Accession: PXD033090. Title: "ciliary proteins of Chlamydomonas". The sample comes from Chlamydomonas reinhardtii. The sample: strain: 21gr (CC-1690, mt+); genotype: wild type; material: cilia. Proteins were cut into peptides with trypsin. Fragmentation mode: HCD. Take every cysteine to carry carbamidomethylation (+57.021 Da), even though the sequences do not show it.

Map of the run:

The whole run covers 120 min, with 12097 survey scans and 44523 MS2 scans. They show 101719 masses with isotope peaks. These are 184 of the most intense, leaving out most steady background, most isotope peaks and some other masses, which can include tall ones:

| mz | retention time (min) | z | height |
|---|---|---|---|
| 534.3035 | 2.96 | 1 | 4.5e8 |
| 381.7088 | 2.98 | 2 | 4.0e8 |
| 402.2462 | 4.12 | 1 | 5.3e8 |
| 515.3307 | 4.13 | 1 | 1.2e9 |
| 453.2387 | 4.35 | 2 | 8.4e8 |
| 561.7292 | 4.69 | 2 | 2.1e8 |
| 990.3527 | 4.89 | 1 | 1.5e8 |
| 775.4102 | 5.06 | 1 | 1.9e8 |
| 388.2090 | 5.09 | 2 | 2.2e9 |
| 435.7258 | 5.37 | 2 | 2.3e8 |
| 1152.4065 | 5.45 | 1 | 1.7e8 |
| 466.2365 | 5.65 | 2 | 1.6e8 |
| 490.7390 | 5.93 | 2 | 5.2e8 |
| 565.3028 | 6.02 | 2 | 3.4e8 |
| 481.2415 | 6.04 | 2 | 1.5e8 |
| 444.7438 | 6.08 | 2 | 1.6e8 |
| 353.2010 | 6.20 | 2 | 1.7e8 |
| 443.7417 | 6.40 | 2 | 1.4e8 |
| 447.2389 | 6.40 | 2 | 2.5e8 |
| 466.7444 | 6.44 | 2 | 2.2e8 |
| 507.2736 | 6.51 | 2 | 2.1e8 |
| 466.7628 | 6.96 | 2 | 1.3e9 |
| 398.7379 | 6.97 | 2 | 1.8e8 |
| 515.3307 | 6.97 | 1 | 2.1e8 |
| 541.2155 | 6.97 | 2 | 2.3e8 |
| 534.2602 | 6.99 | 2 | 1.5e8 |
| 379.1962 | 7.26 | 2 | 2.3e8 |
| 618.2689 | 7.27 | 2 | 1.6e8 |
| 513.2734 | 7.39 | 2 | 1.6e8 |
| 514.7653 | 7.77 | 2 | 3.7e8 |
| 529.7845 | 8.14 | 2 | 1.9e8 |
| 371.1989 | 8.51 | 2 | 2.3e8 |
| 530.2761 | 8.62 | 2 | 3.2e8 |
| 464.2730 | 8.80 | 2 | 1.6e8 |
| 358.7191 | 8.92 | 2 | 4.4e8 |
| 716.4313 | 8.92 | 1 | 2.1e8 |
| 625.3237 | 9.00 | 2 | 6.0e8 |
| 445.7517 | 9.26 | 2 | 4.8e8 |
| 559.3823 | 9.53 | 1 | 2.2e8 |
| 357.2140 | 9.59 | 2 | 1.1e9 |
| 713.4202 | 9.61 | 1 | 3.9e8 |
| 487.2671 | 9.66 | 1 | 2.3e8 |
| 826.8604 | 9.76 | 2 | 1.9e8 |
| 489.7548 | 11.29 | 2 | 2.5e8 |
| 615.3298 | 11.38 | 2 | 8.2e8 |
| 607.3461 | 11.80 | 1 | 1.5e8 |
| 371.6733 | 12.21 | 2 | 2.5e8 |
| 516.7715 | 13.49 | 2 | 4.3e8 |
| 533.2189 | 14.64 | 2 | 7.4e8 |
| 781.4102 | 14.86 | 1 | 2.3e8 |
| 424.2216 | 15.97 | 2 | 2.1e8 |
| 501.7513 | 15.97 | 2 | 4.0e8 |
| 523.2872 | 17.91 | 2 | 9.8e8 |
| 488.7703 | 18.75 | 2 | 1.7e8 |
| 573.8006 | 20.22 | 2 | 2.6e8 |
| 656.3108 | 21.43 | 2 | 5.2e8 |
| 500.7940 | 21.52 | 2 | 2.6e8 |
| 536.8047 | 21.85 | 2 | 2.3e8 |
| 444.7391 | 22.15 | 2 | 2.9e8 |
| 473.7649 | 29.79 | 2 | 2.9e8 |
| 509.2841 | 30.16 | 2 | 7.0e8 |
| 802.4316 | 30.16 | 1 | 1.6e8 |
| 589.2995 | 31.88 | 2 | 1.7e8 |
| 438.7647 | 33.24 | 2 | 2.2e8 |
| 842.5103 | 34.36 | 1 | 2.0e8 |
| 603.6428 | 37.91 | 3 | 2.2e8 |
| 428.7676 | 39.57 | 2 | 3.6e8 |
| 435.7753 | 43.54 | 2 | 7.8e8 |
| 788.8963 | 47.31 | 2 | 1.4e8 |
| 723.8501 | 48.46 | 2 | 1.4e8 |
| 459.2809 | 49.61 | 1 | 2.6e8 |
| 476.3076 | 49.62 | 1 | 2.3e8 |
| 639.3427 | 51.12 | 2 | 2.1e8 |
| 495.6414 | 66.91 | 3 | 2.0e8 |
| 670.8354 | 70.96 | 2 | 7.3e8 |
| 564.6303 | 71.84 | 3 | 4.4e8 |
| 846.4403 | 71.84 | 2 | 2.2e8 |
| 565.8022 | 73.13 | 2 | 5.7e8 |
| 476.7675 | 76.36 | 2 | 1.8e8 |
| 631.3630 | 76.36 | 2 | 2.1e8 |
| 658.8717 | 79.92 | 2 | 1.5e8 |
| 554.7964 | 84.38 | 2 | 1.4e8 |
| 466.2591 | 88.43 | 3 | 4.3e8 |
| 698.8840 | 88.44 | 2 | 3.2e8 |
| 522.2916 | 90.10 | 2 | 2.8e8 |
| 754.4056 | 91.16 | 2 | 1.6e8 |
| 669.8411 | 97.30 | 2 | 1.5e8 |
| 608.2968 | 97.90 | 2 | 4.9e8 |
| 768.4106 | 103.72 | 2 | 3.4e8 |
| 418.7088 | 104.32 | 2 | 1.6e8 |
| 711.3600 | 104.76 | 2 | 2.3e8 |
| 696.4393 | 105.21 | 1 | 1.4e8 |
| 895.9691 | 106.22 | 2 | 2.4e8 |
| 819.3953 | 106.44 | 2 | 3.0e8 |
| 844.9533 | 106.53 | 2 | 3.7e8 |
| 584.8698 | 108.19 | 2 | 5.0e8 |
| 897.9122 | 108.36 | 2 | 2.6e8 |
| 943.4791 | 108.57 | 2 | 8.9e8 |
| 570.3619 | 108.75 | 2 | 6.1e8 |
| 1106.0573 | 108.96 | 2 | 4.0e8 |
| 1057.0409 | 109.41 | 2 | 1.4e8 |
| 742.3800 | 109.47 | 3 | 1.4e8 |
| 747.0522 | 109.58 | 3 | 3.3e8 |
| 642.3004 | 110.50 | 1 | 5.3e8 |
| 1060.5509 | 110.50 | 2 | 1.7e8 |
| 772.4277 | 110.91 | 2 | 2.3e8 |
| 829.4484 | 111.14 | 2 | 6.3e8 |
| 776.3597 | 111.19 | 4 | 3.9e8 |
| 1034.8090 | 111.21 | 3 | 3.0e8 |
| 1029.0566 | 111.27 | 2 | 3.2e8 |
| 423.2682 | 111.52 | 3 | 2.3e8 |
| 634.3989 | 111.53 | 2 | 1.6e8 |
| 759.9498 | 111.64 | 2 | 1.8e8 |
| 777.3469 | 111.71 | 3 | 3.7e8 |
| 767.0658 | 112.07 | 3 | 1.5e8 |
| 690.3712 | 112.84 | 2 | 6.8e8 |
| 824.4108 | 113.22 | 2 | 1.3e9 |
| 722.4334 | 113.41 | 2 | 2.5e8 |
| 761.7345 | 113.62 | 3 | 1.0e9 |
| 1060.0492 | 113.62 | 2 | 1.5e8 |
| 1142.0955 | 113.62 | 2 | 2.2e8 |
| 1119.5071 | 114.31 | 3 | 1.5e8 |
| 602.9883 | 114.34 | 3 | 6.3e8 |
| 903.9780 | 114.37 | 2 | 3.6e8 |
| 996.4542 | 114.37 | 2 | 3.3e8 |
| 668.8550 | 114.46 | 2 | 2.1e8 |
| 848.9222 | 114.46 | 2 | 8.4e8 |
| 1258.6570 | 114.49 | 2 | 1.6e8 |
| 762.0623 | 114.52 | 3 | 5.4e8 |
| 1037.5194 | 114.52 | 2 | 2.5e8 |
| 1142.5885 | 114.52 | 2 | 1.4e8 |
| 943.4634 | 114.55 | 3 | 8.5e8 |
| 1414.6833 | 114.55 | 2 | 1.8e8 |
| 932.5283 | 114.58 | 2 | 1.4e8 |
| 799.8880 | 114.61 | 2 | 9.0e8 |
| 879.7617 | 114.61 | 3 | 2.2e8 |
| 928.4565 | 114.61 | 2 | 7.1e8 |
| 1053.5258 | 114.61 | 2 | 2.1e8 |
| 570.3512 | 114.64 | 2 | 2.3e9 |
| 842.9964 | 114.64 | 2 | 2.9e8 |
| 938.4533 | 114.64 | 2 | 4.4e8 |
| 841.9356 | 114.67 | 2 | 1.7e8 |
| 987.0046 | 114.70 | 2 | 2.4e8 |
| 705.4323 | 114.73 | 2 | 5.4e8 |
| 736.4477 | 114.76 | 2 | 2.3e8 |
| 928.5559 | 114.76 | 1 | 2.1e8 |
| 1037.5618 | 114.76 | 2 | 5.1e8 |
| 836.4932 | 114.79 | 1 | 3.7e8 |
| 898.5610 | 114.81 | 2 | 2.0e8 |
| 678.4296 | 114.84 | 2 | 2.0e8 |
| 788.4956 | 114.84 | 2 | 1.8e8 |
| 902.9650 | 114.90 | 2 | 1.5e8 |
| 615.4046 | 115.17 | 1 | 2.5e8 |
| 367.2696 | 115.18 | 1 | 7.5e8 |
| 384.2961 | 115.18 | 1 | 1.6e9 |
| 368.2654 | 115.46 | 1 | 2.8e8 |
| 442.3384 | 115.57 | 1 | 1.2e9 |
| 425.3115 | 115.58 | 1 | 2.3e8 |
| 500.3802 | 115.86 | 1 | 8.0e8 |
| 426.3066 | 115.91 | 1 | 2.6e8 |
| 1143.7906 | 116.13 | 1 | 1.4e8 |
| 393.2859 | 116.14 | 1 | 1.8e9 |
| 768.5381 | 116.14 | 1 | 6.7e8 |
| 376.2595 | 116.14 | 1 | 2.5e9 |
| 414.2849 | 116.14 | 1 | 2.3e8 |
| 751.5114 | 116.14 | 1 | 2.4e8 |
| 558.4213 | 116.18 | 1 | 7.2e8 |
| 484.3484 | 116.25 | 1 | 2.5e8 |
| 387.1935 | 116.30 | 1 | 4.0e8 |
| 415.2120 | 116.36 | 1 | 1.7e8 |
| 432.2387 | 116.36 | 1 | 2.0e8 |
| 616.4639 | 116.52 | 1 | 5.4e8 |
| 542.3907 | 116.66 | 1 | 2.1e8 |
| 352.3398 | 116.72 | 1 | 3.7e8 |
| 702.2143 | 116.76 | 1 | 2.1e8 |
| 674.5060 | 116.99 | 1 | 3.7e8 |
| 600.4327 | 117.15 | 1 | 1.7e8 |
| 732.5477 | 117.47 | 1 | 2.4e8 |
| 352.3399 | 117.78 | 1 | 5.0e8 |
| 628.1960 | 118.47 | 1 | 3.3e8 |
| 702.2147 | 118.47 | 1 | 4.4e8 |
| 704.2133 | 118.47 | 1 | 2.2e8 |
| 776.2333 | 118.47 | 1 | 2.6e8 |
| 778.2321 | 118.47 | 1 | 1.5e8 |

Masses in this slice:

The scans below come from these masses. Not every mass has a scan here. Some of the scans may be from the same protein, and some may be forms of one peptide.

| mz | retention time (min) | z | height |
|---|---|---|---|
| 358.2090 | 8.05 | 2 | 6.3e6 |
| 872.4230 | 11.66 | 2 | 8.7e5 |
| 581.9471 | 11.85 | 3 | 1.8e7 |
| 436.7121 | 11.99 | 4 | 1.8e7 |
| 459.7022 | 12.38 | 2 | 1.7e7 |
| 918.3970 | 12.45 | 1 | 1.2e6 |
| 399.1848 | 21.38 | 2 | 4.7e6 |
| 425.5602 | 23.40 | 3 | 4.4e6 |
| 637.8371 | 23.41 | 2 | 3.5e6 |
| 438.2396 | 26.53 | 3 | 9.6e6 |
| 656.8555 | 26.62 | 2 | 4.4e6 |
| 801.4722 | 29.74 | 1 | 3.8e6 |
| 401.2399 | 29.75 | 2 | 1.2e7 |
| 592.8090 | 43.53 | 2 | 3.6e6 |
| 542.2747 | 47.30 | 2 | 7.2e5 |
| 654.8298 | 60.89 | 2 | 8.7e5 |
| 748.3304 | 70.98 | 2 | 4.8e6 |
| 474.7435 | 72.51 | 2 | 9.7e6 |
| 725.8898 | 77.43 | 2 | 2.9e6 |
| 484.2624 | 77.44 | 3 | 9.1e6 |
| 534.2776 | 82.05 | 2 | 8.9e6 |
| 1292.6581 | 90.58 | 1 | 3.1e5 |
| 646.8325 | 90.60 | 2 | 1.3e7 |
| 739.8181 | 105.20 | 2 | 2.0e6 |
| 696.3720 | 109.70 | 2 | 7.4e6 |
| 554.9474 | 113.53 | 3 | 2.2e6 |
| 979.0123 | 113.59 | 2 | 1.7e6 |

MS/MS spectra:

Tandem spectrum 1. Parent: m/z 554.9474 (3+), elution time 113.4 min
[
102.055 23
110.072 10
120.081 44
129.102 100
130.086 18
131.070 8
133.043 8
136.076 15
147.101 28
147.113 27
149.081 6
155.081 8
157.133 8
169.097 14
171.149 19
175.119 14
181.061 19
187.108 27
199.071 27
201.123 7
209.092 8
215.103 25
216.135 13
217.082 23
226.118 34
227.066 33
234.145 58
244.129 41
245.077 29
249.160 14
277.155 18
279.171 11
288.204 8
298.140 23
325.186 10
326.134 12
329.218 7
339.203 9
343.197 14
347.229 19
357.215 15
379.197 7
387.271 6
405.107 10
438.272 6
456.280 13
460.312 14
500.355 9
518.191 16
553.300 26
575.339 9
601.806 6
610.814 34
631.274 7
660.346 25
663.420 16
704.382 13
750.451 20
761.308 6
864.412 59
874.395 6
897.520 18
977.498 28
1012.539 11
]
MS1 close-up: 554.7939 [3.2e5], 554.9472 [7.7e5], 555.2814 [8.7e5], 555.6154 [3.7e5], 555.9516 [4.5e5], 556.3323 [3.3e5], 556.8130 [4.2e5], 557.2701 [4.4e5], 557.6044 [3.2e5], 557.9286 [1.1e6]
Identified fragments:
ion	m/z
y1 +K	147.113
y2 +S	234.145
y3 +L	347.229
y4 +L	460.312
y5 +D	575.339
y6 +E	704.382
y7 +C	864.412
y8 +I	977.498
y9 2+ +K	553.300
y10 2+ +D	610.814
y11 2+ +V	660.346
b2 +ED	245.077
y1-H2O	129.102
y1-NH3	130.086
y2-H2O	216.135
y3-H2O	329.218
y5-H2O 2+	279.171
y10-H2O 2+	601.806
b2-H2O	227.066
b3-H2O	326.134
a1	102.055
a2	217.082
int. VDK	343.197
int. DKI	357.215
int. CED	405.107
int. VDKI	456.280
int. ICED	518.191
immonium C(cam)	133.043
Putative IDs: {"EDVVDKICEDLLSK": "99%"}
Source protein: Dynein gamma chain, flagellar outer arm (ODA2, Q39575)

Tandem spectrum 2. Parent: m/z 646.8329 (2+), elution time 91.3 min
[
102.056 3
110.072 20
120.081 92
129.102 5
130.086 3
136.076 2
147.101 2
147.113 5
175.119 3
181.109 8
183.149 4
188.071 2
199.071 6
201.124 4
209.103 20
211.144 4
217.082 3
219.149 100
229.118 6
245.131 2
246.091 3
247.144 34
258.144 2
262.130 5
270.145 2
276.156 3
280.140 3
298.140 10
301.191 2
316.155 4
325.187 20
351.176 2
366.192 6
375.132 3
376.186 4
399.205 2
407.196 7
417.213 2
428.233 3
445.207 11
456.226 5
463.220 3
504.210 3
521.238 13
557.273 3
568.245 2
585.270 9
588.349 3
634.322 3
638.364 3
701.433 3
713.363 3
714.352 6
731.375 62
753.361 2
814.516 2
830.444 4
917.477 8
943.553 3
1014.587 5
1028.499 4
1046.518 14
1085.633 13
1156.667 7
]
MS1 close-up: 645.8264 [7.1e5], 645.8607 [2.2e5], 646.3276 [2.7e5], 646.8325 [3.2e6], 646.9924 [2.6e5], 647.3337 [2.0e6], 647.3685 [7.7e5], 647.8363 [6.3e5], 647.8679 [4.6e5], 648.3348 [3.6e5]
Identified fragments:
ion	m/z
y1 +K	147.113
y2 +E	276.156
y3 +M	407.196
y4 +N	521.238
y5 +L	634.322
y6 +P	731.375
y6 2+	366.192
y7 +V	830.444
y8 +S	917.477
y9 +E	1046.518
b2 +FV	247.144
b3 +E	376.186
b4 +S	463.220
y1-H2O	129.102
y1-NH3	130.086
y2-H2O	258.144
y4-NH3	504.210
y6-H2O	713.363
y6-NH3	714.352
y9-H2O	1028.499
b4-H2O	445.207
a2	219.149
int. PL-CO	183.149
int. ES-H2O	199.071
int. VE-CO	201.124
int. PL	211.144
int. ES	217.082
int. VE	229.118
int. NM	246.091
int. PLN	325.187
int. NME	375.132
int. PLNM	456.226
int. PLNME	585.270
immonium E	102.056
immonium F	120.081
Putative IDs: {"FVESVPLNMEK": "99%"}
Source protein: Dynein gamma chain, flagellar outer arm (ODA2, Q39575)
Apparently also in the isolation window: HAAAELLGALATR, 2+, precursor 647.37. Ions: y1 175.119, b2 209.103, b3 280.140, b4 351.176, y6 588.349, y7 701.433, y8 814.516, y9 943.553, y10 1014.587, y11 1085.633, y12 1156.667

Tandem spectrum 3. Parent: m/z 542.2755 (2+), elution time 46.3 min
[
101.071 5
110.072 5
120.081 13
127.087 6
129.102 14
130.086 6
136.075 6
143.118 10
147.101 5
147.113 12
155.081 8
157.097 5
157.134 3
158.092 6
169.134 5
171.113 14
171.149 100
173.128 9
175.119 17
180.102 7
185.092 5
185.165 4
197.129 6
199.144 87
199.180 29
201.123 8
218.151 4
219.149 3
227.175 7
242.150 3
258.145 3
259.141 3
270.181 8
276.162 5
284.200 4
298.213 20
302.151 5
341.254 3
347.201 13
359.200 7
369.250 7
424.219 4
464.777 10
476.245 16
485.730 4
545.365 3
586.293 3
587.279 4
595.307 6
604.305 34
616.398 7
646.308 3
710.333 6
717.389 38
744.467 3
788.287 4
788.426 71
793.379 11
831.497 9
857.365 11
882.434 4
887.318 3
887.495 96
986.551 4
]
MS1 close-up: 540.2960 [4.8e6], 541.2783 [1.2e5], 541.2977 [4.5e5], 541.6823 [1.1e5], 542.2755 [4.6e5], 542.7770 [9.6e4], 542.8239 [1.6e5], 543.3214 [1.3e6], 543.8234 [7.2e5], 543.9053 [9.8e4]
Identified fragments:
ion	m/z
y1 +K	147.113
y5	595.307
y6 +D	710.333
y7 +M[+15.9949]	857.365
y8 2+ +L	485.730
b2 +LL	227.175
y1-H2O	129.102
y1-NH3	130.086
y2-H2O	258.145
y4-H2O	476.245
a2	199.180
immonium F	120.081
Putative IDs: {"LLM[+15.9949]DTFAEK": "90%"}
Source protein: Dynein gamma chain, flagellar outer arm (ODA2, Q39575)

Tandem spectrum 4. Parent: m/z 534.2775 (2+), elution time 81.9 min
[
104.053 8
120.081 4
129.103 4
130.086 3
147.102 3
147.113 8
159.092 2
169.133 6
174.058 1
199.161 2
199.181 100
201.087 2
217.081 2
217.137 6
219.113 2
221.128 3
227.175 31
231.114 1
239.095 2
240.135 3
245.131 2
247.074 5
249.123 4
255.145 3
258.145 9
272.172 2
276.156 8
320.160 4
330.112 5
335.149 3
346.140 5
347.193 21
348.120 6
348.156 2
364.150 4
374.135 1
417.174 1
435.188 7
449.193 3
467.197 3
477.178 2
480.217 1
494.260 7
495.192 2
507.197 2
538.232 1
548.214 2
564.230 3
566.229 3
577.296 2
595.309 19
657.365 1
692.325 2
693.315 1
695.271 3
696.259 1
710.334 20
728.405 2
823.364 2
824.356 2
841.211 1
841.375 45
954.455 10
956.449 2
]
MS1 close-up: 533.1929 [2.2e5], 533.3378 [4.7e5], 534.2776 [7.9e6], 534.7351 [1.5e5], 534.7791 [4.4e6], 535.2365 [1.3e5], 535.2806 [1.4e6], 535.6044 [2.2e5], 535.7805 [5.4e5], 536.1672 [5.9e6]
Relative to scan 3, the neutral mass is about 16.00 Da lighter. Recurring here: that scan's b2, y1, y5 and y6. Moved by the same mass: scan 3's y7 to 841.375.
Identified fragments:
ion	m/z
y1 +K	147.113
y2 +E	276.156
y3 +A	347.193
y4 +F	494.260
y5 +T	595.309
y6 +D	710.334
y7 +M	841.375
y8 +L	954.455
b2 +LL	227.175
y1-H2O	129.103
y1-NH3	130.086
y2-H2O	258.145
y5-H2O	577.296
y6-H2O	692.325
y6-NH3	693.315
y7-H2O	823.364
y7-NH3	824.356
a2	199.181
int. AE	201.087
int. DT	217.081
int. LM-CO	217.137
int. FA	219.113
int. TF-CO	221.128
int. TF-H2O	231.114
int. LM	245.131
int. MD	247.074
int. TF	249.123
int. TFA	320.160
int. MDT-H2O	330.112
int. DTF-H2O	346.140
int. MDT	348.120
int. FAE	348.156
int. DTF	364.150
int. DTFA	435.188
int. MDTF	495.192
immonium M	104.053
immonium F	120.081
Putative IDs: {"LLMDTFAEK": "99%"}
Source protein: Dynein gamma chain, flagellar outer arm (ODA2, Q39575)

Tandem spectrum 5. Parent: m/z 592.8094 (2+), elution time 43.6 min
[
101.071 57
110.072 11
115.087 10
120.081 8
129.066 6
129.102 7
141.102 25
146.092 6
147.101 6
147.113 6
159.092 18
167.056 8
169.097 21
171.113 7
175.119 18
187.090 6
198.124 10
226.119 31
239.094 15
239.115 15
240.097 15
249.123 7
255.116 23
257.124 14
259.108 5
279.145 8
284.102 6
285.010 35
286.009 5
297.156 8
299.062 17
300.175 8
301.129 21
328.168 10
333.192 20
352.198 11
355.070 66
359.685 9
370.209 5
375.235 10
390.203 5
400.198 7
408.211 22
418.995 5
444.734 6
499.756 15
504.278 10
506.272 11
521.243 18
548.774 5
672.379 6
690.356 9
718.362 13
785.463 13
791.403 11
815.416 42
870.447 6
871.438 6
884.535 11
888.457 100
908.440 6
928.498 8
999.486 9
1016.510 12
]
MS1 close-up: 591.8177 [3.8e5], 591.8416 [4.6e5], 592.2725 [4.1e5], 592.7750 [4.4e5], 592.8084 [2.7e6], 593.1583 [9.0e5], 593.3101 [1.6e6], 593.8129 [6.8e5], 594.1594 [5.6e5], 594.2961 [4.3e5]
Identified fragments:
ion	m/z
y1 +R	175.119
y3 +TV	375.235
y4 +E	504.278
y5 +W	690.356
y6 +T	791.403
y7 +P	888.457
y7 2+	444.734
y8 +Q	1016.510
b2 +AP	169.097
b3 +Q	297.156
y7-H2O	870.447
y7-NH3	871.438
y8-NH3	999.486
y8-H2O 2+	499.756
y9-NH3 2+	548.774
b3-H2O	279.145
a2	141.102
immonium Q	101.071
immonium W	159.092
Putative IDs: {"APQPTWETVR": "99%"}
Source protein: Dynein gamma chain, flagellar outer arm (ODA2, Q39575)

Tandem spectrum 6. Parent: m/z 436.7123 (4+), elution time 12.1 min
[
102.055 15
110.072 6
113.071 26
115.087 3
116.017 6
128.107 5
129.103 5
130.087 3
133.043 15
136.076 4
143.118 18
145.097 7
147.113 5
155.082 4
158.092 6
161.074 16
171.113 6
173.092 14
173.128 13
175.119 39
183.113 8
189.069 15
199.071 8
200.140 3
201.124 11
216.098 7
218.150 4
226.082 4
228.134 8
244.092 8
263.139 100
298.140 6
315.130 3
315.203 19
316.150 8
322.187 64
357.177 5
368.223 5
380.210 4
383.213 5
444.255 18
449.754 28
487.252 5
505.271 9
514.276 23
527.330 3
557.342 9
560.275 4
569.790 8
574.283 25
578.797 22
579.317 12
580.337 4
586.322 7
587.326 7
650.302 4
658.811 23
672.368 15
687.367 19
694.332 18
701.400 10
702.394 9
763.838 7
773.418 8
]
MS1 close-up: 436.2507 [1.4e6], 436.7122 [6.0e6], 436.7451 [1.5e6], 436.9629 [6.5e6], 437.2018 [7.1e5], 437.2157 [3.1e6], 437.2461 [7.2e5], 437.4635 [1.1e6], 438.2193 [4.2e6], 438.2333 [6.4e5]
Identified fragments:
ion	m/z
y1 +R	175.119
y3 +AH	383.213
y6 2+ +RPV	368.223
y7 2+ +Y	449.754
y8 2+ +E	514.276
y9 2+ +E	578.797
y10 2+ +C	658.811
y11 2+ +A	694.332
b2 +IN	228.134
b3 +E	357.177
y1-NH3	158.092
y8-H2O 2+	505.271
y9-H2O 2+	569.790
y10-NH3 2+	650.302
a2	200.140
int. NEA	315.130
immonium E	102.055
immonium H	110.072
immonium C(cam)	133.043
immonium Y	136.076
Putative IDs: {"INEACEEYRPVAHR": "99%"}
Source protein: Dynein gamma chain, flagellar outer arm (ODA2, Q39575)

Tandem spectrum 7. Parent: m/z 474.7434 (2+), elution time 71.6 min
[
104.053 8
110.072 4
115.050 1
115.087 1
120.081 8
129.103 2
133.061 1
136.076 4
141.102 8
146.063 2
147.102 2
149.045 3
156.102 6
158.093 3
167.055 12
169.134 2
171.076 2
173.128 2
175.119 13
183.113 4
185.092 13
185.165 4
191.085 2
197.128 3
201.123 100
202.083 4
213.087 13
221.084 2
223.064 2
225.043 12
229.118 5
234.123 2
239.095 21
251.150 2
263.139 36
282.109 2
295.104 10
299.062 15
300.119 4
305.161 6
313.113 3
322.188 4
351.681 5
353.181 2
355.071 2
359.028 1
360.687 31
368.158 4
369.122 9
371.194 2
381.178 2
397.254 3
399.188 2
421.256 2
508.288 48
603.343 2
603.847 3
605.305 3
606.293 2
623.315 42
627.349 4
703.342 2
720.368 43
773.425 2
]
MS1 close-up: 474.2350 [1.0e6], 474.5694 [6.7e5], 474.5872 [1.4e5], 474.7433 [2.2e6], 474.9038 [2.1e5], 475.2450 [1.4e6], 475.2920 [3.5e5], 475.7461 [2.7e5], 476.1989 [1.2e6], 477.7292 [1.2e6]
Identified fragments:
ion	m/z
y1 +R	175.119
y2 +F	322.188
y3 +V	421.256
y4 +S	508.288
y5 +D	623.315
y6 +P	720.368
y6 2+	360.687
b2 +DI	229.118
y1-NH3	158.093
y2-NH3	305.161
y5-H2O	605.305
y5-NH3	606.293
y6-NH3	703.342
y6-H2O 2+	351.681
a2	201.123
int. PD-CO	185.092
int. PD	213.087
int. PDS-H2O	282.109
int. PDS	300.119
int. PDSV	399.188
immonium F	120.081
Putative IDs: {"DIPDSVFR": "99%"}
Source protein: Dynein gamma chain, flagellar outer arm (ODA2, Q39575)

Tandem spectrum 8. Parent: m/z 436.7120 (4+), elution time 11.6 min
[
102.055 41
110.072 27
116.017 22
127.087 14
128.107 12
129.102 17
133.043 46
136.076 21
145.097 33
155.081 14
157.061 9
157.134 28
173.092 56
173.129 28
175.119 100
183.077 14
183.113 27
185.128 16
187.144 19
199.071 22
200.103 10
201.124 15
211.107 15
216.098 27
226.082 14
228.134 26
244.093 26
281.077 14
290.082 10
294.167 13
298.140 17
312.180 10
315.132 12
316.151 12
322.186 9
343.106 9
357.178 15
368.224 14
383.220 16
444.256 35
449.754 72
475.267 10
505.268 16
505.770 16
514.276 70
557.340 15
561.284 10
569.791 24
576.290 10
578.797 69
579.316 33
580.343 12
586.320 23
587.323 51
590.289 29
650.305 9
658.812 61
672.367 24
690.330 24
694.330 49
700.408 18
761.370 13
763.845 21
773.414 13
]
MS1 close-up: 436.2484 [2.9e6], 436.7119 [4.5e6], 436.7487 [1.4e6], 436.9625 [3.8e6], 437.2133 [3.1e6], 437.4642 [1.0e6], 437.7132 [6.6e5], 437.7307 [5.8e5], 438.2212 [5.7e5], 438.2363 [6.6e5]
Same precursor as scan 6. Recurring here: that scan's b3, y1, y6 2+, y7 2+, y8 2+, y9 2+, y10 2+ and y11 2+.
Identified fragments:
ion	m/z
y1 +R	175.119
y2 +H	312.180
y6 2+	368.224
y7 2+ +Y	449.754
y8 2+ +E	514.276
y9 2+ +E	578.797
y10 2+ +C	658.812
y11 2+ +A	694.330
b2 +IN	228.134
b3 +E	357.178
y2-H2O	294.167
y8-H2O 2+	505.268
y9-H2O 2+	569.791
y10-NH3 2+	650.305
b2-NH3	211.107
int. NE-CO	216.098
int. NE-H2O	226.082
int. NE	244.093
int. CE	290.082
int. NEA	315.132
immonium E	102.055
immonium H	110.072
immonium C(cam)	133.043
immonium Y	136.076
y8-H2O 2+ 13C	505.770
Putative IDs: {"INEACEEYRPVAHR": "99%"}
Source protein: Dynein gamma chain, flagellar outer arm (ODA2, Q39575)

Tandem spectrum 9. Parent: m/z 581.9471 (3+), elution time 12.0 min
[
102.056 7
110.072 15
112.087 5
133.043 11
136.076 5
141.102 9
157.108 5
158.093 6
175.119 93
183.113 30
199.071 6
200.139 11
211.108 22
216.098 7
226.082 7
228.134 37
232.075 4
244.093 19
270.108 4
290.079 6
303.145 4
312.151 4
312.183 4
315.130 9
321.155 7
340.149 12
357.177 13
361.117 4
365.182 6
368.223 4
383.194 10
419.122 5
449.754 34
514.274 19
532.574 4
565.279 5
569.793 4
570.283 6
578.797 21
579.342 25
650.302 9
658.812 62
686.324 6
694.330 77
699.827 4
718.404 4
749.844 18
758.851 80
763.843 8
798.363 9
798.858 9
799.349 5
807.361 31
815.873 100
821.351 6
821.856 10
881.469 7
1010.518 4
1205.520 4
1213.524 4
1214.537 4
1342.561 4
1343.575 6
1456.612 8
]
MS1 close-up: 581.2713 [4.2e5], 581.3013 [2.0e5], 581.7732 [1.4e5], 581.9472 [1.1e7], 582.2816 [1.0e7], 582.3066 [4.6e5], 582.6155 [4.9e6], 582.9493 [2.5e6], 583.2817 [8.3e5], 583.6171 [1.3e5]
Same neutral mass as scan 8, at another charge and at about the same time. The peaks in common include that scan's b3, y1, y6 2+, y7 2+, y8 2+, y9 2+, y10 2+ and y11 2+.
Identified fragments:
ion	m/z
y1 +R	175.119
y5	579.342
y6 2+ +R	368.223
y7 2+ +Y	449.754
y8 2+ +E	514.274
y9 2+ +E	578.797
y10 2+ +C	658.812
y11 2+ +A	694.330
y12 2+ +E	758.851
y13 2+ +N	815.873
b2 +IN	228.134
b3 +E	357.177
y1-H2O	157.108
y1-NH3	158.093
y6-NH3	718.404
y7-NH3	881.469
y8-NH3	1010.518
y9-H2O 2+	569.793
y9-NH3 2+	570.283
y10-NH3 2+	650.302
y12-H2O 2+	749.844
y13-NH3 2+	807.361
b2-NH3	211.108
b3-NH3	340.149
a2	200.139
int. NE-CO	216.098
int. NE-H2O	226.082
int. AC	232.075
int. NE	244.093
int. CE	290.079
int. NEA	315.130
int. EAC	361.117
int. CEE	419.122
immonium E	102.056
immonium H	110.072
immonium R-NH3	112.087
immonium C(cam)	133.043
immonium Y	136.076
Putative IDs: {"INEACEEYRPVAHR": "99%"}
Source protein: Dynein gamma chain, flagellar outer arm (ODA2, Q39575)

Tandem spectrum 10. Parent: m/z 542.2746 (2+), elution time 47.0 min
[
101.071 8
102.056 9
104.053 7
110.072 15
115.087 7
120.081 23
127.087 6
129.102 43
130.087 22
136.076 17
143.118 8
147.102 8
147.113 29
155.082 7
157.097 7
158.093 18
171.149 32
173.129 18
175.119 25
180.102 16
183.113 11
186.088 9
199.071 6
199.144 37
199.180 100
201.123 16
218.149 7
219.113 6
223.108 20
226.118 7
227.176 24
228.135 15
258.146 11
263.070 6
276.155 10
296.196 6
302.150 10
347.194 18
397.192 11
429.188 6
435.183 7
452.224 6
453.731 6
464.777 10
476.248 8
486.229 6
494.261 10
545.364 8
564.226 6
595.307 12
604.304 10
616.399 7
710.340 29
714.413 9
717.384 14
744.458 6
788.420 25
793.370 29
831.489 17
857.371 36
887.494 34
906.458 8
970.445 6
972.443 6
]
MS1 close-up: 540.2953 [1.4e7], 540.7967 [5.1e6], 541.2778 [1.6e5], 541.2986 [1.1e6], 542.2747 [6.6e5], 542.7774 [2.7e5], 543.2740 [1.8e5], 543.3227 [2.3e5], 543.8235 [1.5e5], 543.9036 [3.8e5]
Same precursor as scan 3. The peaks in common include scan 3's b2, y1, y5, y6 and y7.
Identified fragments:
ion	m/z
y1 +K	147.113
y2 +E	276.155
y3 +A	347.194
y4 +F	494.261
y5 +T	595.307
y6 +D	710.340
y7 +M[+15.9949]	857.371
y7 2+	429.188
y8 +L	970.445
b2 +LL	227.176
y1-H2O	129.102
y1-NH3	130.087
y2-H2O	258.146
y4-H2O	476.248
y7-CH4SO	793.370
y7-CH4SO 2+	397.192
y8-CH4SO	906.458
a2	199.180
immonium E	102.056
immonium M	104.053
immonium F	120.081
Putative IDs: {"LLM[+15.9949]DTFAEK": "99%"}
Source protein: Dynein gamma chain, flagellar outer arm (ODA2, Q39575)

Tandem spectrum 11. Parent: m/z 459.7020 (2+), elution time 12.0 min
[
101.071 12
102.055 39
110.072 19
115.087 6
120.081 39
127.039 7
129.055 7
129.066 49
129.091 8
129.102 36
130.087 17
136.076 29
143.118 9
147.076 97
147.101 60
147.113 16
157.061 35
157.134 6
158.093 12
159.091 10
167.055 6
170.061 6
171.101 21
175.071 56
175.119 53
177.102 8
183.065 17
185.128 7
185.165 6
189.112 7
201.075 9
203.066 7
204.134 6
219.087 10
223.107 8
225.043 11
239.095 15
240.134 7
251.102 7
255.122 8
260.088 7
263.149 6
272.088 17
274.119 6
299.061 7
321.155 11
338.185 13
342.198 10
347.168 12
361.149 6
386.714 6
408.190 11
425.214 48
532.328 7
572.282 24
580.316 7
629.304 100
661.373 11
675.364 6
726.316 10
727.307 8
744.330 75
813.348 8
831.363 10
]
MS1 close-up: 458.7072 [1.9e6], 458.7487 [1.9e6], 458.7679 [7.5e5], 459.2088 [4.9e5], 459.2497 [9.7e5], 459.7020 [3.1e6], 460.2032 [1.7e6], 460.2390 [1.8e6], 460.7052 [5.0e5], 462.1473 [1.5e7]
Identified fragments:
ion	m/z
y1 +R	175.119
y2 +Y	338.185
y3 +S	425.214
y4 +F	572.282
y5 +G	629.304
y6 +D	744.330
y7 +S	831.363
b2 +SS	175.071
y1-NH3	158.093
y2-NH3	321.155
y3-NH3	408.190
y6-H2O	726.316
y6-NH3	727.307
y7-H2O	813.348
b2-H2O	157.061
b3-H2O	272.088
a2	147.076
int. SD	203.066
int. SY-CO	223.107
int. SY	251.102
int. SDG	260.088
immonium F	120.081
immonium Y	136.076
Putative IDs: {"SSDGFSYR": "99%"}
Source protein: Dynein gamma chain, flagellar outer arm (ODA2, Q39575)

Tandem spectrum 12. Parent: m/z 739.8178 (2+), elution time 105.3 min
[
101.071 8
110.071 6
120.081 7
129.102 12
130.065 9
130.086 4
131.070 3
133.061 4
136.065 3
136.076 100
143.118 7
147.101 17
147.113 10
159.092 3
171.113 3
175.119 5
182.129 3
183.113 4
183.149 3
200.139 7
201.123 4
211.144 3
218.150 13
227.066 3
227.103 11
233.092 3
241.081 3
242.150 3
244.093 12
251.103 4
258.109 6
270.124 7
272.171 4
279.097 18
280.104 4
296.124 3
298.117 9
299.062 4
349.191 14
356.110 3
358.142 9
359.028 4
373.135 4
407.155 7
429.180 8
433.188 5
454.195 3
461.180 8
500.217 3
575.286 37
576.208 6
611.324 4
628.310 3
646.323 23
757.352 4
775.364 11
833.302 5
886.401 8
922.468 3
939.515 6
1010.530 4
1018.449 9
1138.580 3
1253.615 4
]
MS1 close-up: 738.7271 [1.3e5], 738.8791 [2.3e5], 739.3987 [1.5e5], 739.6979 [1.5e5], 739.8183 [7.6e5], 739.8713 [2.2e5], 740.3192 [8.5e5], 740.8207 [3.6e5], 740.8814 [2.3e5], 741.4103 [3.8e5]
Identified fragments:
ion	m/z
y1 +K	147.113
y2 +A	218.150
y3 +M	349.191
y5 +PE	575.286
y6 +A	646.323
y7 +E	775.364
y9 +DQ	1018.449
b2 +[-17.0265]-QW	298.117
b3 +Y	461.180
b4 +D	576.208
b6 +QE	833.302
y1-H2O	129.102
y1-NH3	130.086
y2-H2O	200.139
y2-NH3	201.123
y6-H2O	628.310
y7-H2O	757.352
y8-NH3	886.401
b2-H2O	280.104
a2	270.124
a3	433.188
int. PE	227.103
int. DQ	244.093
int. YD-CO	251.103
int. QE	258.109
int. YD	279.097
int. PEM	358.142
int. DQE	373.135
int. YDQ	407.155
int. APEM	429.180
immonium Q	101.071
immonium Y	136.076
immonium W	159.092
Putative IDs: {"[-17.0265]-QWYDQEAPEMAK": "99%"}
Source protein: Dynein gamma chain, flagellar outer arm (ODA2, Q39575)

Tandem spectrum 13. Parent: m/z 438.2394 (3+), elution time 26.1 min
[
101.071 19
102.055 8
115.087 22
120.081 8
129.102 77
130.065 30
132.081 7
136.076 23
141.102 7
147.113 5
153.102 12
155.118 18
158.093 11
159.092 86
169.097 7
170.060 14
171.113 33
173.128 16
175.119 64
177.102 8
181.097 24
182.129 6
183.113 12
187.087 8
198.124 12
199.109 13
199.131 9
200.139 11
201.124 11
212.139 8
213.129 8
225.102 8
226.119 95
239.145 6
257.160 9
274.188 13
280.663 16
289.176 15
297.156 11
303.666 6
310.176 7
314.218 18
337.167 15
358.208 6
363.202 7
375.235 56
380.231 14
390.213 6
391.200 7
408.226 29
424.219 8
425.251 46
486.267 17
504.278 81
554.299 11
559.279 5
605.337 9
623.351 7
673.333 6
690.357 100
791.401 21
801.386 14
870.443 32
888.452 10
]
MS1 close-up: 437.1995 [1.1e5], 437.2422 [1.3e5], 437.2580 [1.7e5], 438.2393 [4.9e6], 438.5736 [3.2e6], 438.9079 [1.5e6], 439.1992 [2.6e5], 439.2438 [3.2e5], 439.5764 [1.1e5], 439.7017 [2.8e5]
Relative to scan 5, this peptide measures about 128.09 Da heavier. Recurring here: that scan's y1, y3, y4, y5, y6 and y7. Moved by the same mass: scan 5's b3 to 425.251 (b4 here).
Identified fragments:
ion	m/z
y1 +R	175.119
y2 +V	274.188
y3 +T	375.235
y4 +E	504.278
y5 +W	690.357
y6 +T	791.401
y7 +P	888.452
b2 +KA	200.139
b4 +PQ	425.251
b4 2+	213.129
b6 +PT	623.351
y1-NH3	158.093
y2-NH3	257.160
y3-NH3	358.208
y4-H2O	486.267
y5-NH3	673.333
y5-NH3 2+	337.167
y7-H2O	870.443
b2-H2O	182.129
b2-NH3	183.113
b4-NH3	408.226
b6-H2O	605.337
b6-NH3 2+	303.666
int. AP-CO	141.102
int. AP	169.097
int. PT-CO	171.113
int. TV-CO	173.128
int. PT-H2O	181.097
int. PQ-CO	198.124
int. PT	199.109
int. TV	201.124
int. PQ	226.119
int. APQ	297.156
int. PQPT	424.219
immonium Q	101.071
immonium E	102.055
immonium W	159.092
Putative IDs: {"KAPQPTWETVR": "99%"}
Source protein: Dynein gamma chain, flagellar outer arm (ODA2, Q39575)

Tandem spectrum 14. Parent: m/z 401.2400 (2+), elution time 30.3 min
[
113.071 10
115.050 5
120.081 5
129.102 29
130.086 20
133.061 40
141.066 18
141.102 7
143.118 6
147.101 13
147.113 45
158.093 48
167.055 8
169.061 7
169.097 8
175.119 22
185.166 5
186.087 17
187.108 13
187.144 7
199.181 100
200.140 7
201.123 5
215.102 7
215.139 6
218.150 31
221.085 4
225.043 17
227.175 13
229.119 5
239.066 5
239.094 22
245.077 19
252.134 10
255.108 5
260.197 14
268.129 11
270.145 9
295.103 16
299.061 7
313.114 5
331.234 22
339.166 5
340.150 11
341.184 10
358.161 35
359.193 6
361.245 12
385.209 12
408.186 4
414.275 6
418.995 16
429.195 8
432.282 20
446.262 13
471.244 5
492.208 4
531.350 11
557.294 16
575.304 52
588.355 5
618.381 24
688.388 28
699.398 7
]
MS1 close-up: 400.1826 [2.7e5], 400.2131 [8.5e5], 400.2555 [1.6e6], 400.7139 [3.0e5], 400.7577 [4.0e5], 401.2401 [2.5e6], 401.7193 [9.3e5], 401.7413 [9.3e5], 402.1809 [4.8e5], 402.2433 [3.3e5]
Identified fragments:
ion	m/z
y1 +K	147.113
y2 +A	218.150
y3 +L	331.234
y4 +D	446.262
y5 +E	575.304
y6 +I	688.388
b2 +LI	227.175
b4 +ED	471.244
y1-H2O	129.102
y1-NH3	130.086
y2-H2O	200.140
y2-NH3	201.123
y5-H2O	557.294
a2	199.181
int. IED-H2O	340.150
int. IED	358.161
int. EDLA	429.195
Putative IDs: {"LIEDLAK": "99%"}
Source protein: Dynein gamma chain, flagellar outer arm (ODA2, Q39575)

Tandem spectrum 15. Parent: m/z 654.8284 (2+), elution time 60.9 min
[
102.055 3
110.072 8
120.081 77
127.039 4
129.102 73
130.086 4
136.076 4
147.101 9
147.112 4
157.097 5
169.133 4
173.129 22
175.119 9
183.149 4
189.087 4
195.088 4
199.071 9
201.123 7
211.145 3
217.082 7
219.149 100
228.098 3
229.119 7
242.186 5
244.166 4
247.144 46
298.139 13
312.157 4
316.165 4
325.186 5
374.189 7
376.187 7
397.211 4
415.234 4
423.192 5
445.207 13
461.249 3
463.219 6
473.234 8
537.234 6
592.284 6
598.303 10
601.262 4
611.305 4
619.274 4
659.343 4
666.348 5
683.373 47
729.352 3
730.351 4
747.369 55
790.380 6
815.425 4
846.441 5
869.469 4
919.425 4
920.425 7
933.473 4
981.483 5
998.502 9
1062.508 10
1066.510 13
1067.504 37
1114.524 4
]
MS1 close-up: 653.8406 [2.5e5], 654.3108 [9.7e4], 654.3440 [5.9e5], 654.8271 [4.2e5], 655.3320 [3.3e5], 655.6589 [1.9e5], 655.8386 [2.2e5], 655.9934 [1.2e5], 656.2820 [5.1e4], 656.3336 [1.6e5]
Against scan 2, this peptide measures about 15.99 Da heavier. Recurring here: scan 2's b2, b3, b4 and y1. Shifted by that mass, divided by the ion's charge: scan 2's y3 to 423.192, y4 to 537.234, y6 to 747.369, y6 2+ to 374.189, y7 to 846.441.
Identified fragments:
ion	m/z
y1 +K	147.112
y3 +M[+15.9949]E	423.192
y4 +N	537.234
y6 +PL	747.369
y6 2+	374.189
y7 +V	846.441
y8 +S	933.473
y9 +E	1062.508
b2 +FV	247.144
b3 +E	376.187
b4 +S	463.219
b6 +VP	659.343
y1-H2O	129.102
y1-NH3	130.086
y4-CH4SO	473.234
y6-CH4SO	683.373
y6-H2O	729.352
y6-NH3	730.351
y8-CH4SO	869.469
b4-H2O	445.207
a2	219.149
int. PL-CO	183.149
int. ES-CO	189.087
int. ES-H2O	199.071
int. VE-CO	201.123
int. PL	211.145
int. ES	217.082
int. VE	229.119
int. PLN	325.186
int. PLNM[+15.9949]E	601.262
immonium E	102.055
immonium F	120.081
Putative IDs: {"FVESVPLNM[+15.9949]EK": "99%"}
Source protein: Dynein gamma chain, flagellar outer arm (ODA2, Q39575)

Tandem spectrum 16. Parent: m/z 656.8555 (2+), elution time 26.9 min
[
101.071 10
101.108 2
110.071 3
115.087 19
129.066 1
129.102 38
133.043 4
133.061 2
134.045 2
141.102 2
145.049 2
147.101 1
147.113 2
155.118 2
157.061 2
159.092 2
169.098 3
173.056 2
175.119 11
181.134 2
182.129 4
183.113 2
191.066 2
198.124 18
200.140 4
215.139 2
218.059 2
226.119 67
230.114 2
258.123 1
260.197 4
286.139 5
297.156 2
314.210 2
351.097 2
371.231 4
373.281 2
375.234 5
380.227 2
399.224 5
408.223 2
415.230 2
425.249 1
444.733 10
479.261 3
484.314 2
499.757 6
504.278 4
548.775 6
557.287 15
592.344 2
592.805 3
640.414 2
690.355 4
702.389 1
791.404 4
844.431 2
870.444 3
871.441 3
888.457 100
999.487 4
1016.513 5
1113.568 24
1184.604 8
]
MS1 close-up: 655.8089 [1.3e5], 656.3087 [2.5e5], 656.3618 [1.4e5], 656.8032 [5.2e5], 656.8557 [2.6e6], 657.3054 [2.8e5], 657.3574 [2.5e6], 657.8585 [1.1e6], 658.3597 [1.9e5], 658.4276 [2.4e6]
Same neutral mass as scan 13, in a different charge state. The peaks in common include scan 13's b2, b4, y1, y3, y4, y5, y6 and y7.
Identified fragments:
ion	m/z
y1 +R	175.119
y3 +TV	375.234
y4 +E	504.278
y5 +W	690.355
y6 +T	791.404
y7 +P	888.457
y7 2+	444.733
y8 +Q	1016.513
y9 +P	1113.568
y9 2+	557.287
y10 +A	1184.604
y10 2+	592.805
b2 +KA	200.140
b4 +PQ	425.249
y7-H2O	870.444
y8-NH3	999.487
y8-H2O 2+	499.757
y9-NH3 2+	548.775
b2-H2O	182.129
b2-NH3	183.113
b4-NH3	408.223
a1	101.108
int. AP-CO	141.102
int. AP	169.098
int. PQ-CO	198.124
int. PQ	226.119
int. APQ	297.156
immonium Q	101.071
immonium W	159.092
y7-H2O 13C	871.441
Putative IDs: {"KAPQPTWETVR": "99%"}
Source protein: Dynein gamma chain, flagellar outer arm (ODA2, Q39575)

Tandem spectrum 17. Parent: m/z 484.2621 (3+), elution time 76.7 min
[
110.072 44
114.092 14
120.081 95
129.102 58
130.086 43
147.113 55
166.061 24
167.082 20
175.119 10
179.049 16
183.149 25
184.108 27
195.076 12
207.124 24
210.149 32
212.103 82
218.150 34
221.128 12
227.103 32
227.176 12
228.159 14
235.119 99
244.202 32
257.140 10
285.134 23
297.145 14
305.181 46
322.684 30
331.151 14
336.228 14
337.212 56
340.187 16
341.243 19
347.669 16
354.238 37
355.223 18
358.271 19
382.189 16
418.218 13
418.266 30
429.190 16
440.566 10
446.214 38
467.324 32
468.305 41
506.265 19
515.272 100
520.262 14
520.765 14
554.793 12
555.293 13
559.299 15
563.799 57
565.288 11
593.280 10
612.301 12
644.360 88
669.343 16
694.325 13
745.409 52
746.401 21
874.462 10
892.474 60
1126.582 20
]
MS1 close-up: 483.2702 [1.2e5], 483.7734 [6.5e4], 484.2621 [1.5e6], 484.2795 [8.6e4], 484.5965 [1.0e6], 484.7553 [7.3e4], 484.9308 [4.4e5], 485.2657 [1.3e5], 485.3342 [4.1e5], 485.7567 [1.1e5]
Identified fragments:
ion	m/z
y1 +K	147.113
y2 +A	218.150
y3 +S	305.181
y4 +L	418.266
y6 +PE	644.360
y6 2+	322.684
y7 +T	745.409
y8 +F	892.474
y9 2+ +H	515.272
y10 +P	1126.582
y10 2+	563.799
y12 2+ +PN	669.343
b5	559.299
y1-H2O	129.102
y1-NH3	130.086
y8-H2O	874.462
y9-H2O 2+	506.265
y10-H2O 2+	554.793
y11-NH3 2+	612.301
b10-NH3 2+	565.288
a2	183.149
int. PN-CO	184.108
int. PH-CO	207.124
int. PN	212.103
int. PE	227.103
int. PH	235.119
int. HF-CO	257.140
int. HF	285.134
int. PEL	340.187
int. PHF	382.189
int. PNPH	446.214
int. PNPHF	593.280
int. PNPHFT	694.325
immonium H	110.072
immonium F	120.081
y10-H2O 2+ 13C	555.293
Putative IDs: {"LPNPHFTPELSAK": "99%"}
Source protein: Dynein gamma chain, flagellar outer arm (ODA2, Q39575)

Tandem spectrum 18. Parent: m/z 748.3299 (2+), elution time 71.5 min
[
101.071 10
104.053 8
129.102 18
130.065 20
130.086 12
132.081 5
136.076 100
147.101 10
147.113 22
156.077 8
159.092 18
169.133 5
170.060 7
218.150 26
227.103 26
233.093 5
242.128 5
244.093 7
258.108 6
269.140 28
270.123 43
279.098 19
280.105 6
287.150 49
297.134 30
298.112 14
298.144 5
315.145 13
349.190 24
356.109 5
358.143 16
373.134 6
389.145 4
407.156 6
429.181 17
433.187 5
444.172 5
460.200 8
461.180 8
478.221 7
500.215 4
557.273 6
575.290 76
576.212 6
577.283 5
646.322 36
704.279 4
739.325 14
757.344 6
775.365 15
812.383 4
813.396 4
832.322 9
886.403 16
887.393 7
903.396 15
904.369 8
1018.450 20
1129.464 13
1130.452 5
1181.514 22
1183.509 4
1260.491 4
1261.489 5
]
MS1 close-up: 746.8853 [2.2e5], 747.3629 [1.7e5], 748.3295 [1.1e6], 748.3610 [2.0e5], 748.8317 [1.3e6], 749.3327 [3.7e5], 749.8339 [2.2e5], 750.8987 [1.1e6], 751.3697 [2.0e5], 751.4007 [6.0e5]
Compared with scan 12, the neutral mass is about 17.02 Da heavier. The peaks in common include scan 12's y1, y2, y3, y5, y6, y7 and y9. Moved by the same mass: scan 12's b2 to 315.145.
Identified fragments:
ion	m/z
y1 +K	147.113
y2 +A	218.150
y3 +M	349.190
y5 +PE	575.290
y6 +A	646.322
y7 +E	775.365
y9 +DQ	1018.450
y10 +Y	1181.514
b2 +QW	315.145
y1-H2O	129.102
y1-NH3	130.086
y5-H2O	557.273
y8-NH3	886.403
b2-H2O	297.134
b3-H2O	460.200
b3-NH3	461.180
b4-NH3	576.212
b6-H2O	832.322
b9-H2O	1129.464
b9-NH3	1130.452
b10-H2O	1260.491
b10-NH3	1261.489
a1	101.071
a2	287.150
p-H2O 2+	739.325
int. PE	227.103
int. DQ	244.093
int. QE	258.108
int. YD	279.098
int. PEM	358.143
int. DQE	373.134
int. YDQ	407.156
int. APEM	429.181
int. DQEA	444.172
immonium M	104.053
immonium Y	136.076
immonium W	159.092
Putative IDs: {"QWYDQEAPEMAK": "99%"}
Source protein: Dynein gamma chain, flagellar outer arm (ODA2, Q39575)

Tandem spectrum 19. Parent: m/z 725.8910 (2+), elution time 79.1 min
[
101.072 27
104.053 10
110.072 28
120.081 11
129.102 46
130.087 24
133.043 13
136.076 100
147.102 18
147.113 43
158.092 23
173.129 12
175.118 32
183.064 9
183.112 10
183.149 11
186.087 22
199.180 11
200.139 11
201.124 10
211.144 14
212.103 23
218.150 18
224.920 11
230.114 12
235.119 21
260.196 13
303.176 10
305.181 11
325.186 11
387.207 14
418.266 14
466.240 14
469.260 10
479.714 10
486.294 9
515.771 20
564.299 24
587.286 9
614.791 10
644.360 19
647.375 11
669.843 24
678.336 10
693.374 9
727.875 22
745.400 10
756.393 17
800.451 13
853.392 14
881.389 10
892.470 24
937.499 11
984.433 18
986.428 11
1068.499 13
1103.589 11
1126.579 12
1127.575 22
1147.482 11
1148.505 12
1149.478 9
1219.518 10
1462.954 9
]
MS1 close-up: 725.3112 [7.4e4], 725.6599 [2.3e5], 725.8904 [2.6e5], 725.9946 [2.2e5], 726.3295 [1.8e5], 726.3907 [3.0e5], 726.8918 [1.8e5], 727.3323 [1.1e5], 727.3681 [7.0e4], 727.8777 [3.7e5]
Same neutral mass as scan 17, at another charge, but 2 min later. Recurring here: scan 17's y1, y2, y3, y4, y6, y7, y8 and y10.
Identified fragments:
ion	m/z
y1 +K	147.113
y2 +A	218.150
y3 +S	305.181
y4 +L	418.266
y6 +PE	644.360
y7 +T	745.400
y8 +F	892.470
y10 +PH	1126.579
b2 +LP	211.144
b3 +N	325.186
y1-H2O	129.102
y1-NH3	130.087
y2-H2O	200.139
y2-NH3	201.124
a2	183.149
immonium H	110.072
immonium F	120.081
Putative IDs: {"LPNPHFTPELSAK": "99%"}
Source protein: Dynein gamma chain, flagellar outer arm (ODA2, Q39575)

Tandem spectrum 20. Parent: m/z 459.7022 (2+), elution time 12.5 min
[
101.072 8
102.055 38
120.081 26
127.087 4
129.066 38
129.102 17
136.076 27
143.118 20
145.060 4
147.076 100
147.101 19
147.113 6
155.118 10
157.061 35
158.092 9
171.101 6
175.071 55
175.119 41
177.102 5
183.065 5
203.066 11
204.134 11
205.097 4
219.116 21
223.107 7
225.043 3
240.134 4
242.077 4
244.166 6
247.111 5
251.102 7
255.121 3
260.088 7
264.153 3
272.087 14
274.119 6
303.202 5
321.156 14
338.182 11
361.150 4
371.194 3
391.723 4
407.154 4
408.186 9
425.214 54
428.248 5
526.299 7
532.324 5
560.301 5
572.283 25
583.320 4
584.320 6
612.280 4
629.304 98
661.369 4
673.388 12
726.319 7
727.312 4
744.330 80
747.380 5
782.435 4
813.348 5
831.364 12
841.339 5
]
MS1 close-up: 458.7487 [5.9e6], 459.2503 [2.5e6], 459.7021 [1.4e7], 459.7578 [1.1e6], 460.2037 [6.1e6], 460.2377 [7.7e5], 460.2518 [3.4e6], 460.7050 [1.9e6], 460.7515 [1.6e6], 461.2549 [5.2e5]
The same precursor as scan 11. Shared peaks include scan 11's b2, y1, y2, y3, y4, y5, y6 and y7.
Identified fragments:
ion	m/z
y1 +R	175.119
y2 +Y	338.182
y3 +S	425.214
y4 +F	572.283
y5 +G	629.304
y6 +D	744.330
y7 +S	831.364
b2 +SS	175.071
y1-NH3	158.092
y2-NH3	321.156
y3-NH3	408.186
y5-NH3	612.280
y6-H2O	726.319
y6-NH3	727.312
y7-H2O	813.348
b2-H2O	157.061
b3-H2O	272.087
a2	147.076
int. GF-CO	177.102
int. SD	203.066
int. GF	205.097
int. SY-CO	223.107
int. SDG-H2O	242.077
int. SY	251.102
int. SDG	260.088
int. SDGF	407.154
immonium F	120.081
immonium Y	136.076
Putative IDs: {"SSDGFSYR": "99%"}
Source protein: Dynein gamma chain, flagellar outer arm (ODA2, Q39575)

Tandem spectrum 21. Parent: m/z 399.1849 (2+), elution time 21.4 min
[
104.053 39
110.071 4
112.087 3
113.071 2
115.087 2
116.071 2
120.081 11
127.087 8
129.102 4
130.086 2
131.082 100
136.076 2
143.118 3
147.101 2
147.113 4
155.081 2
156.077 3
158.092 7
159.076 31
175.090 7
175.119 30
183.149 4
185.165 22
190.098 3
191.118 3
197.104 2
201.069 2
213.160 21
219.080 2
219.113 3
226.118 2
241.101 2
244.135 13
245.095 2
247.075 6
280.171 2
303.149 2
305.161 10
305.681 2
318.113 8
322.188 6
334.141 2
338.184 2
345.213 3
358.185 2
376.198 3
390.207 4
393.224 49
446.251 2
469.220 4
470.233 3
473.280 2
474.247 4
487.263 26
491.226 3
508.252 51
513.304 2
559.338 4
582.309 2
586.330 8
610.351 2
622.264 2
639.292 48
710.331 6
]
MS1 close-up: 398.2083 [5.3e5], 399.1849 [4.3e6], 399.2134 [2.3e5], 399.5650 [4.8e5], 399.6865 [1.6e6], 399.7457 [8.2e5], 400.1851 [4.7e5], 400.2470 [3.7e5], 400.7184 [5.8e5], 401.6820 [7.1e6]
Identified fragments:
ion	m/z
y1 +R	175.119
y2 +F	322.188
y3 +A	393.224
y4 +D	508.252
y5 +M	639.292
y6 +A	710.331
b2 +SA	159.076
y1-NH3	158.092
y2-NH3	305.161
y3-NH3	376.198
y4-NH3	491.226
y5-NH3	622.264
a2	131.082
int. AF-CO	191.118
int. MD-CO	219.080
int. AF	219.113
int. MD	247.075
int. AMD	318.113
int. DAF	334.141
immonium M	104.053
immonium R-NH3	112.087
immonium F	120.081
Putative IDs: {"SAMDAFR": "99%"}
Source protein: Dynein gamma chain, flagellar outer arm (ODA2, Q39575)

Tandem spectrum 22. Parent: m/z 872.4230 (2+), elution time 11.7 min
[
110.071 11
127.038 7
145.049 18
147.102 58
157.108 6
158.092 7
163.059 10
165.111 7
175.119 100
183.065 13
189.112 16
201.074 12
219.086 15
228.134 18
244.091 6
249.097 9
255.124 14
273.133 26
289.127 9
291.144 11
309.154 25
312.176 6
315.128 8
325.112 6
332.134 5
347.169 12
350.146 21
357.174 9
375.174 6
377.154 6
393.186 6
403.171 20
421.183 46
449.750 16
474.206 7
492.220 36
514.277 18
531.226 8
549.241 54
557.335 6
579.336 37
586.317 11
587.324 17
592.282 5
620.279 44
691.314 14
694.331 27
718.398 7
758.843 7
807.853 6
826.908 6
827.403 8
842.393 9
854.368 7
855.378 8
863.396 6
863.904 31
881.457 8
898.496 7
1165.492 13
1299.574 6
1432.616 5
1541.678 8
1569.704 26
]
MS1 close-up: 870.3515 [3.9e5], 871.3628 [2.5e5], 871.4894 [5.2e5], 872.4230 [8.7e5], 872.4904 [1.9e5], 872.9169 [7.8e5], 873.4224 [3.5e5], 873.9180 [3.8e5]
The same neutral mass as scan 6, at another charge and at about the same time. Shared peaks include that scan's b2, b3, y1, y7 2+, y8 2+ and y11 2+.
Identified fragments:
ion	m/z
y1 +R	175.119
y2 +H	312.176
y5 +PVA	579.336
y7 +YR	898.496
y7 2+	449.750
y8 2+ +E	514.277
y11 2+ +ACE	694.331
y12 2+ +E	758.843
b2 +IN	228.134
b3 +E	357.174
b9	1165.492
b13	1569.704
y1-H2O	157.108
y1-NH3	158.092
y6-NH3	718.398
y7-NH3	881.457
y10-NH3	1299.574
p-H2O 2+	863.396
p-NH3 2+	863.904
int. NEA	315.128
immonium H	110.071
Putative IDs: {"INEACEEYRPVAHR": "90%"}
Source protein: Dynein gamma chain, flagellar outer arm (ODA2, Q39575)

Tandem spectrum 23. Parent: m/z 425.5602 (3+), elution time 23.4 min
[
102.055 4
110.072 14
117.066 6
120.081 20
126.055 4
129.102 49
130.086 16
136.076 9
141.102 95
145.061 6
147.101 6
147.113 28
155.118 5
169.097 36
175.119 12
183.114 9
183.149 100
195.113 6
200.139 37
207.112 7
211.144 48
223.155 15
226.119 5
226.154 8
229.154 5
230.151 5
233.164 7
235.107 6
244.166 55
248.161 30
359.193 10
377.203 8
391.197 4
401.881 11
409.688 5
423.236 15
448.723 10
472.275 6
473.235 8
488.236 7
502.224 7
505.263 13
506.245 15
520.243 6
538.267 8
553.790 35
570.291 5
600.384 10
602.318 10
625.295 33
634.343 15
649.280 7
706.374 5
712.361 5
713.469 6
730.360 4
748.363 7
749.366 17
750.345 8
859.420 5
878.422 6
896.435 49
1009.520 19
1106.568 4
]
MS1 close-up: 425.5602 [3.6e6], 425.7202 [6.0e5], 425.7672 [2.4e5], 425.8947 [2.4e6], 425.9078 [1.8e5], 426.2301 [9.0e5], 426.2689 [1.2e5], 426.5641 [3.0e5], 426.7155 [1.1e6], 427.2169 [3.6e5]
Identified fragments:
ion	m/z
y1 +K	147.113
y2 +T	248.161
y3 +E	377.203
y4 +E	506.245
y5 +K	634.343
y6 +D	749.366
y7 +F	896.435
y7 2+	448.723
y8 +L	1009.520
y8 2+	505.263
y9 +P	1106.568
y9 2+	553.790
y10 2+ +P	602.318
y10 3+	401.881
b2 +AP	169.097
y1-H2O	129.102
y1-NH3	130.086
y2-H2O	230.151
y3-H2O	359.193
y4-H2O	488.236
y7-H2O	878.422
a2	141.102
int. PL-CO	183.149
int. PP	195.113
int. PL	211.144
int. FDK	391.197
int. FDKE	520.243
int. PPLFD	570.291
immonium E	102.055
immonium F	120.081
Putative IDs: {"APPLFDKEETK": "99%"}
Source protein: Dynein gamma chain, flagellar outer arm (ODA2, Q39575)

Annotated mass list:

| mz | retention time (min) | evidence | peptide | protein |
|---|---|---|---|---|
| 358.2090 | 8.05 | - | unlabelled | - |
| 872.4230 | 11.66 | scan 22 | INEACEEYRPVAHR | ODA2 |
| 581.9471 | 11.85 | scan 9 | INEACEEYRPVAHR | ODA2 |
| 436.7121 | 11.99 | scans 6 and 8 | INEACEEYRPVAHR | ODA2 |
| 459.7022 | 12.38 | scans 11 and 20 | SSDGFSYR | ODA2 |
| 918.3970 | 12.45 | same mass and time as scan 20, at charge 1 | SSDGFSYR | ODA2 |
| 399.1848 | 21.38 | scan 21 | SAMDAFR | ODA2 |
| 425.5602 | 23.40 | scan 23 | APPLFDKEETK | ODA2 |
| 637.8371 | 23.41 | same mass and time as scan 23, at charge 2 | APPLFDKEETK | ODA2 |
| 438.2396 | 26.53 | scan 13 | KAPQPTWETVR | ODA2 |
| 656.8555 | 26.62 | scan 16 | KAPQPTWETVR | ODA2 |
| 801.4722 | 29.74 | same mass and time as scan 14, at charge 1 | LIEDLAK | ODA2 |
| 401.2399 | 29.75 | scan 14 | LIEDLAK | ODA2 |
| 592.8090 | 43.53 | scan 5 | APQPTWETVR | ODA2 |
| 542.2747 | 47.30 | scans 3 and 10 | LLM[+15.9949]DTFAEK | ODA2 |
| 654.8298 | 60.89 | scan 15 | FVESVPLNM[+15.9949]EK | ODA2 |
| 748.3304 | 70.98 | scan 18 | QWYDQEAPEMAK | ODA2 |
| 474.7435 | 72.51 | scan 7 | DIPDSVFR | ODA2 |
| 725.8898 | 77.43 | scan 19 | LPNPHFTPELSAK | ODA2 |
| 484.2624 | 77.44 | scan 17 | LPNPHFTPELSAK | ODA2 |
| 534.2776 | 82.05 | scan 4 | LLMDTFAEK | ODA2 |
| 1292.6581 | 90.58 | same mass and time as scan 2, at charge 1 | FVESVPLNMEK | ODA2 |
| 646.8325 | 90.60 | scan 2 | FVESVPLNMEK | ODA2 |
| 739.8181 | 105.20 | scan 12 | [-17.0265]-QWYDQEAPEMAK | ODA2 |
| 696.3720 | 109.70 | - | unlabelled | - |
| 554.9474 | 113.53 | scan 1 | EDVVDKICEDLLSK | ODA2 |
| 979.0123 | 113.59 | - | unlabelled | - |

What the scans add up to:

- Scans 1, 2, 3, 4, 5, 6, 7, 8, 9, 10, 11, 12, 13, 14, 15, 16, 17, 18, 19, 20, 21, 22 and 23: 13 peptides of Dynein gamma chain, flagellar outer arm (ODA2, Q39575). These scans cover residues 3543-3555, 3655-3668, 3796-3810, 3817-3828, 3869-3879, 3904-3910, 4080-4090, 4109-4117, 4136-4143 and 4208-4232 of its 4485 residues.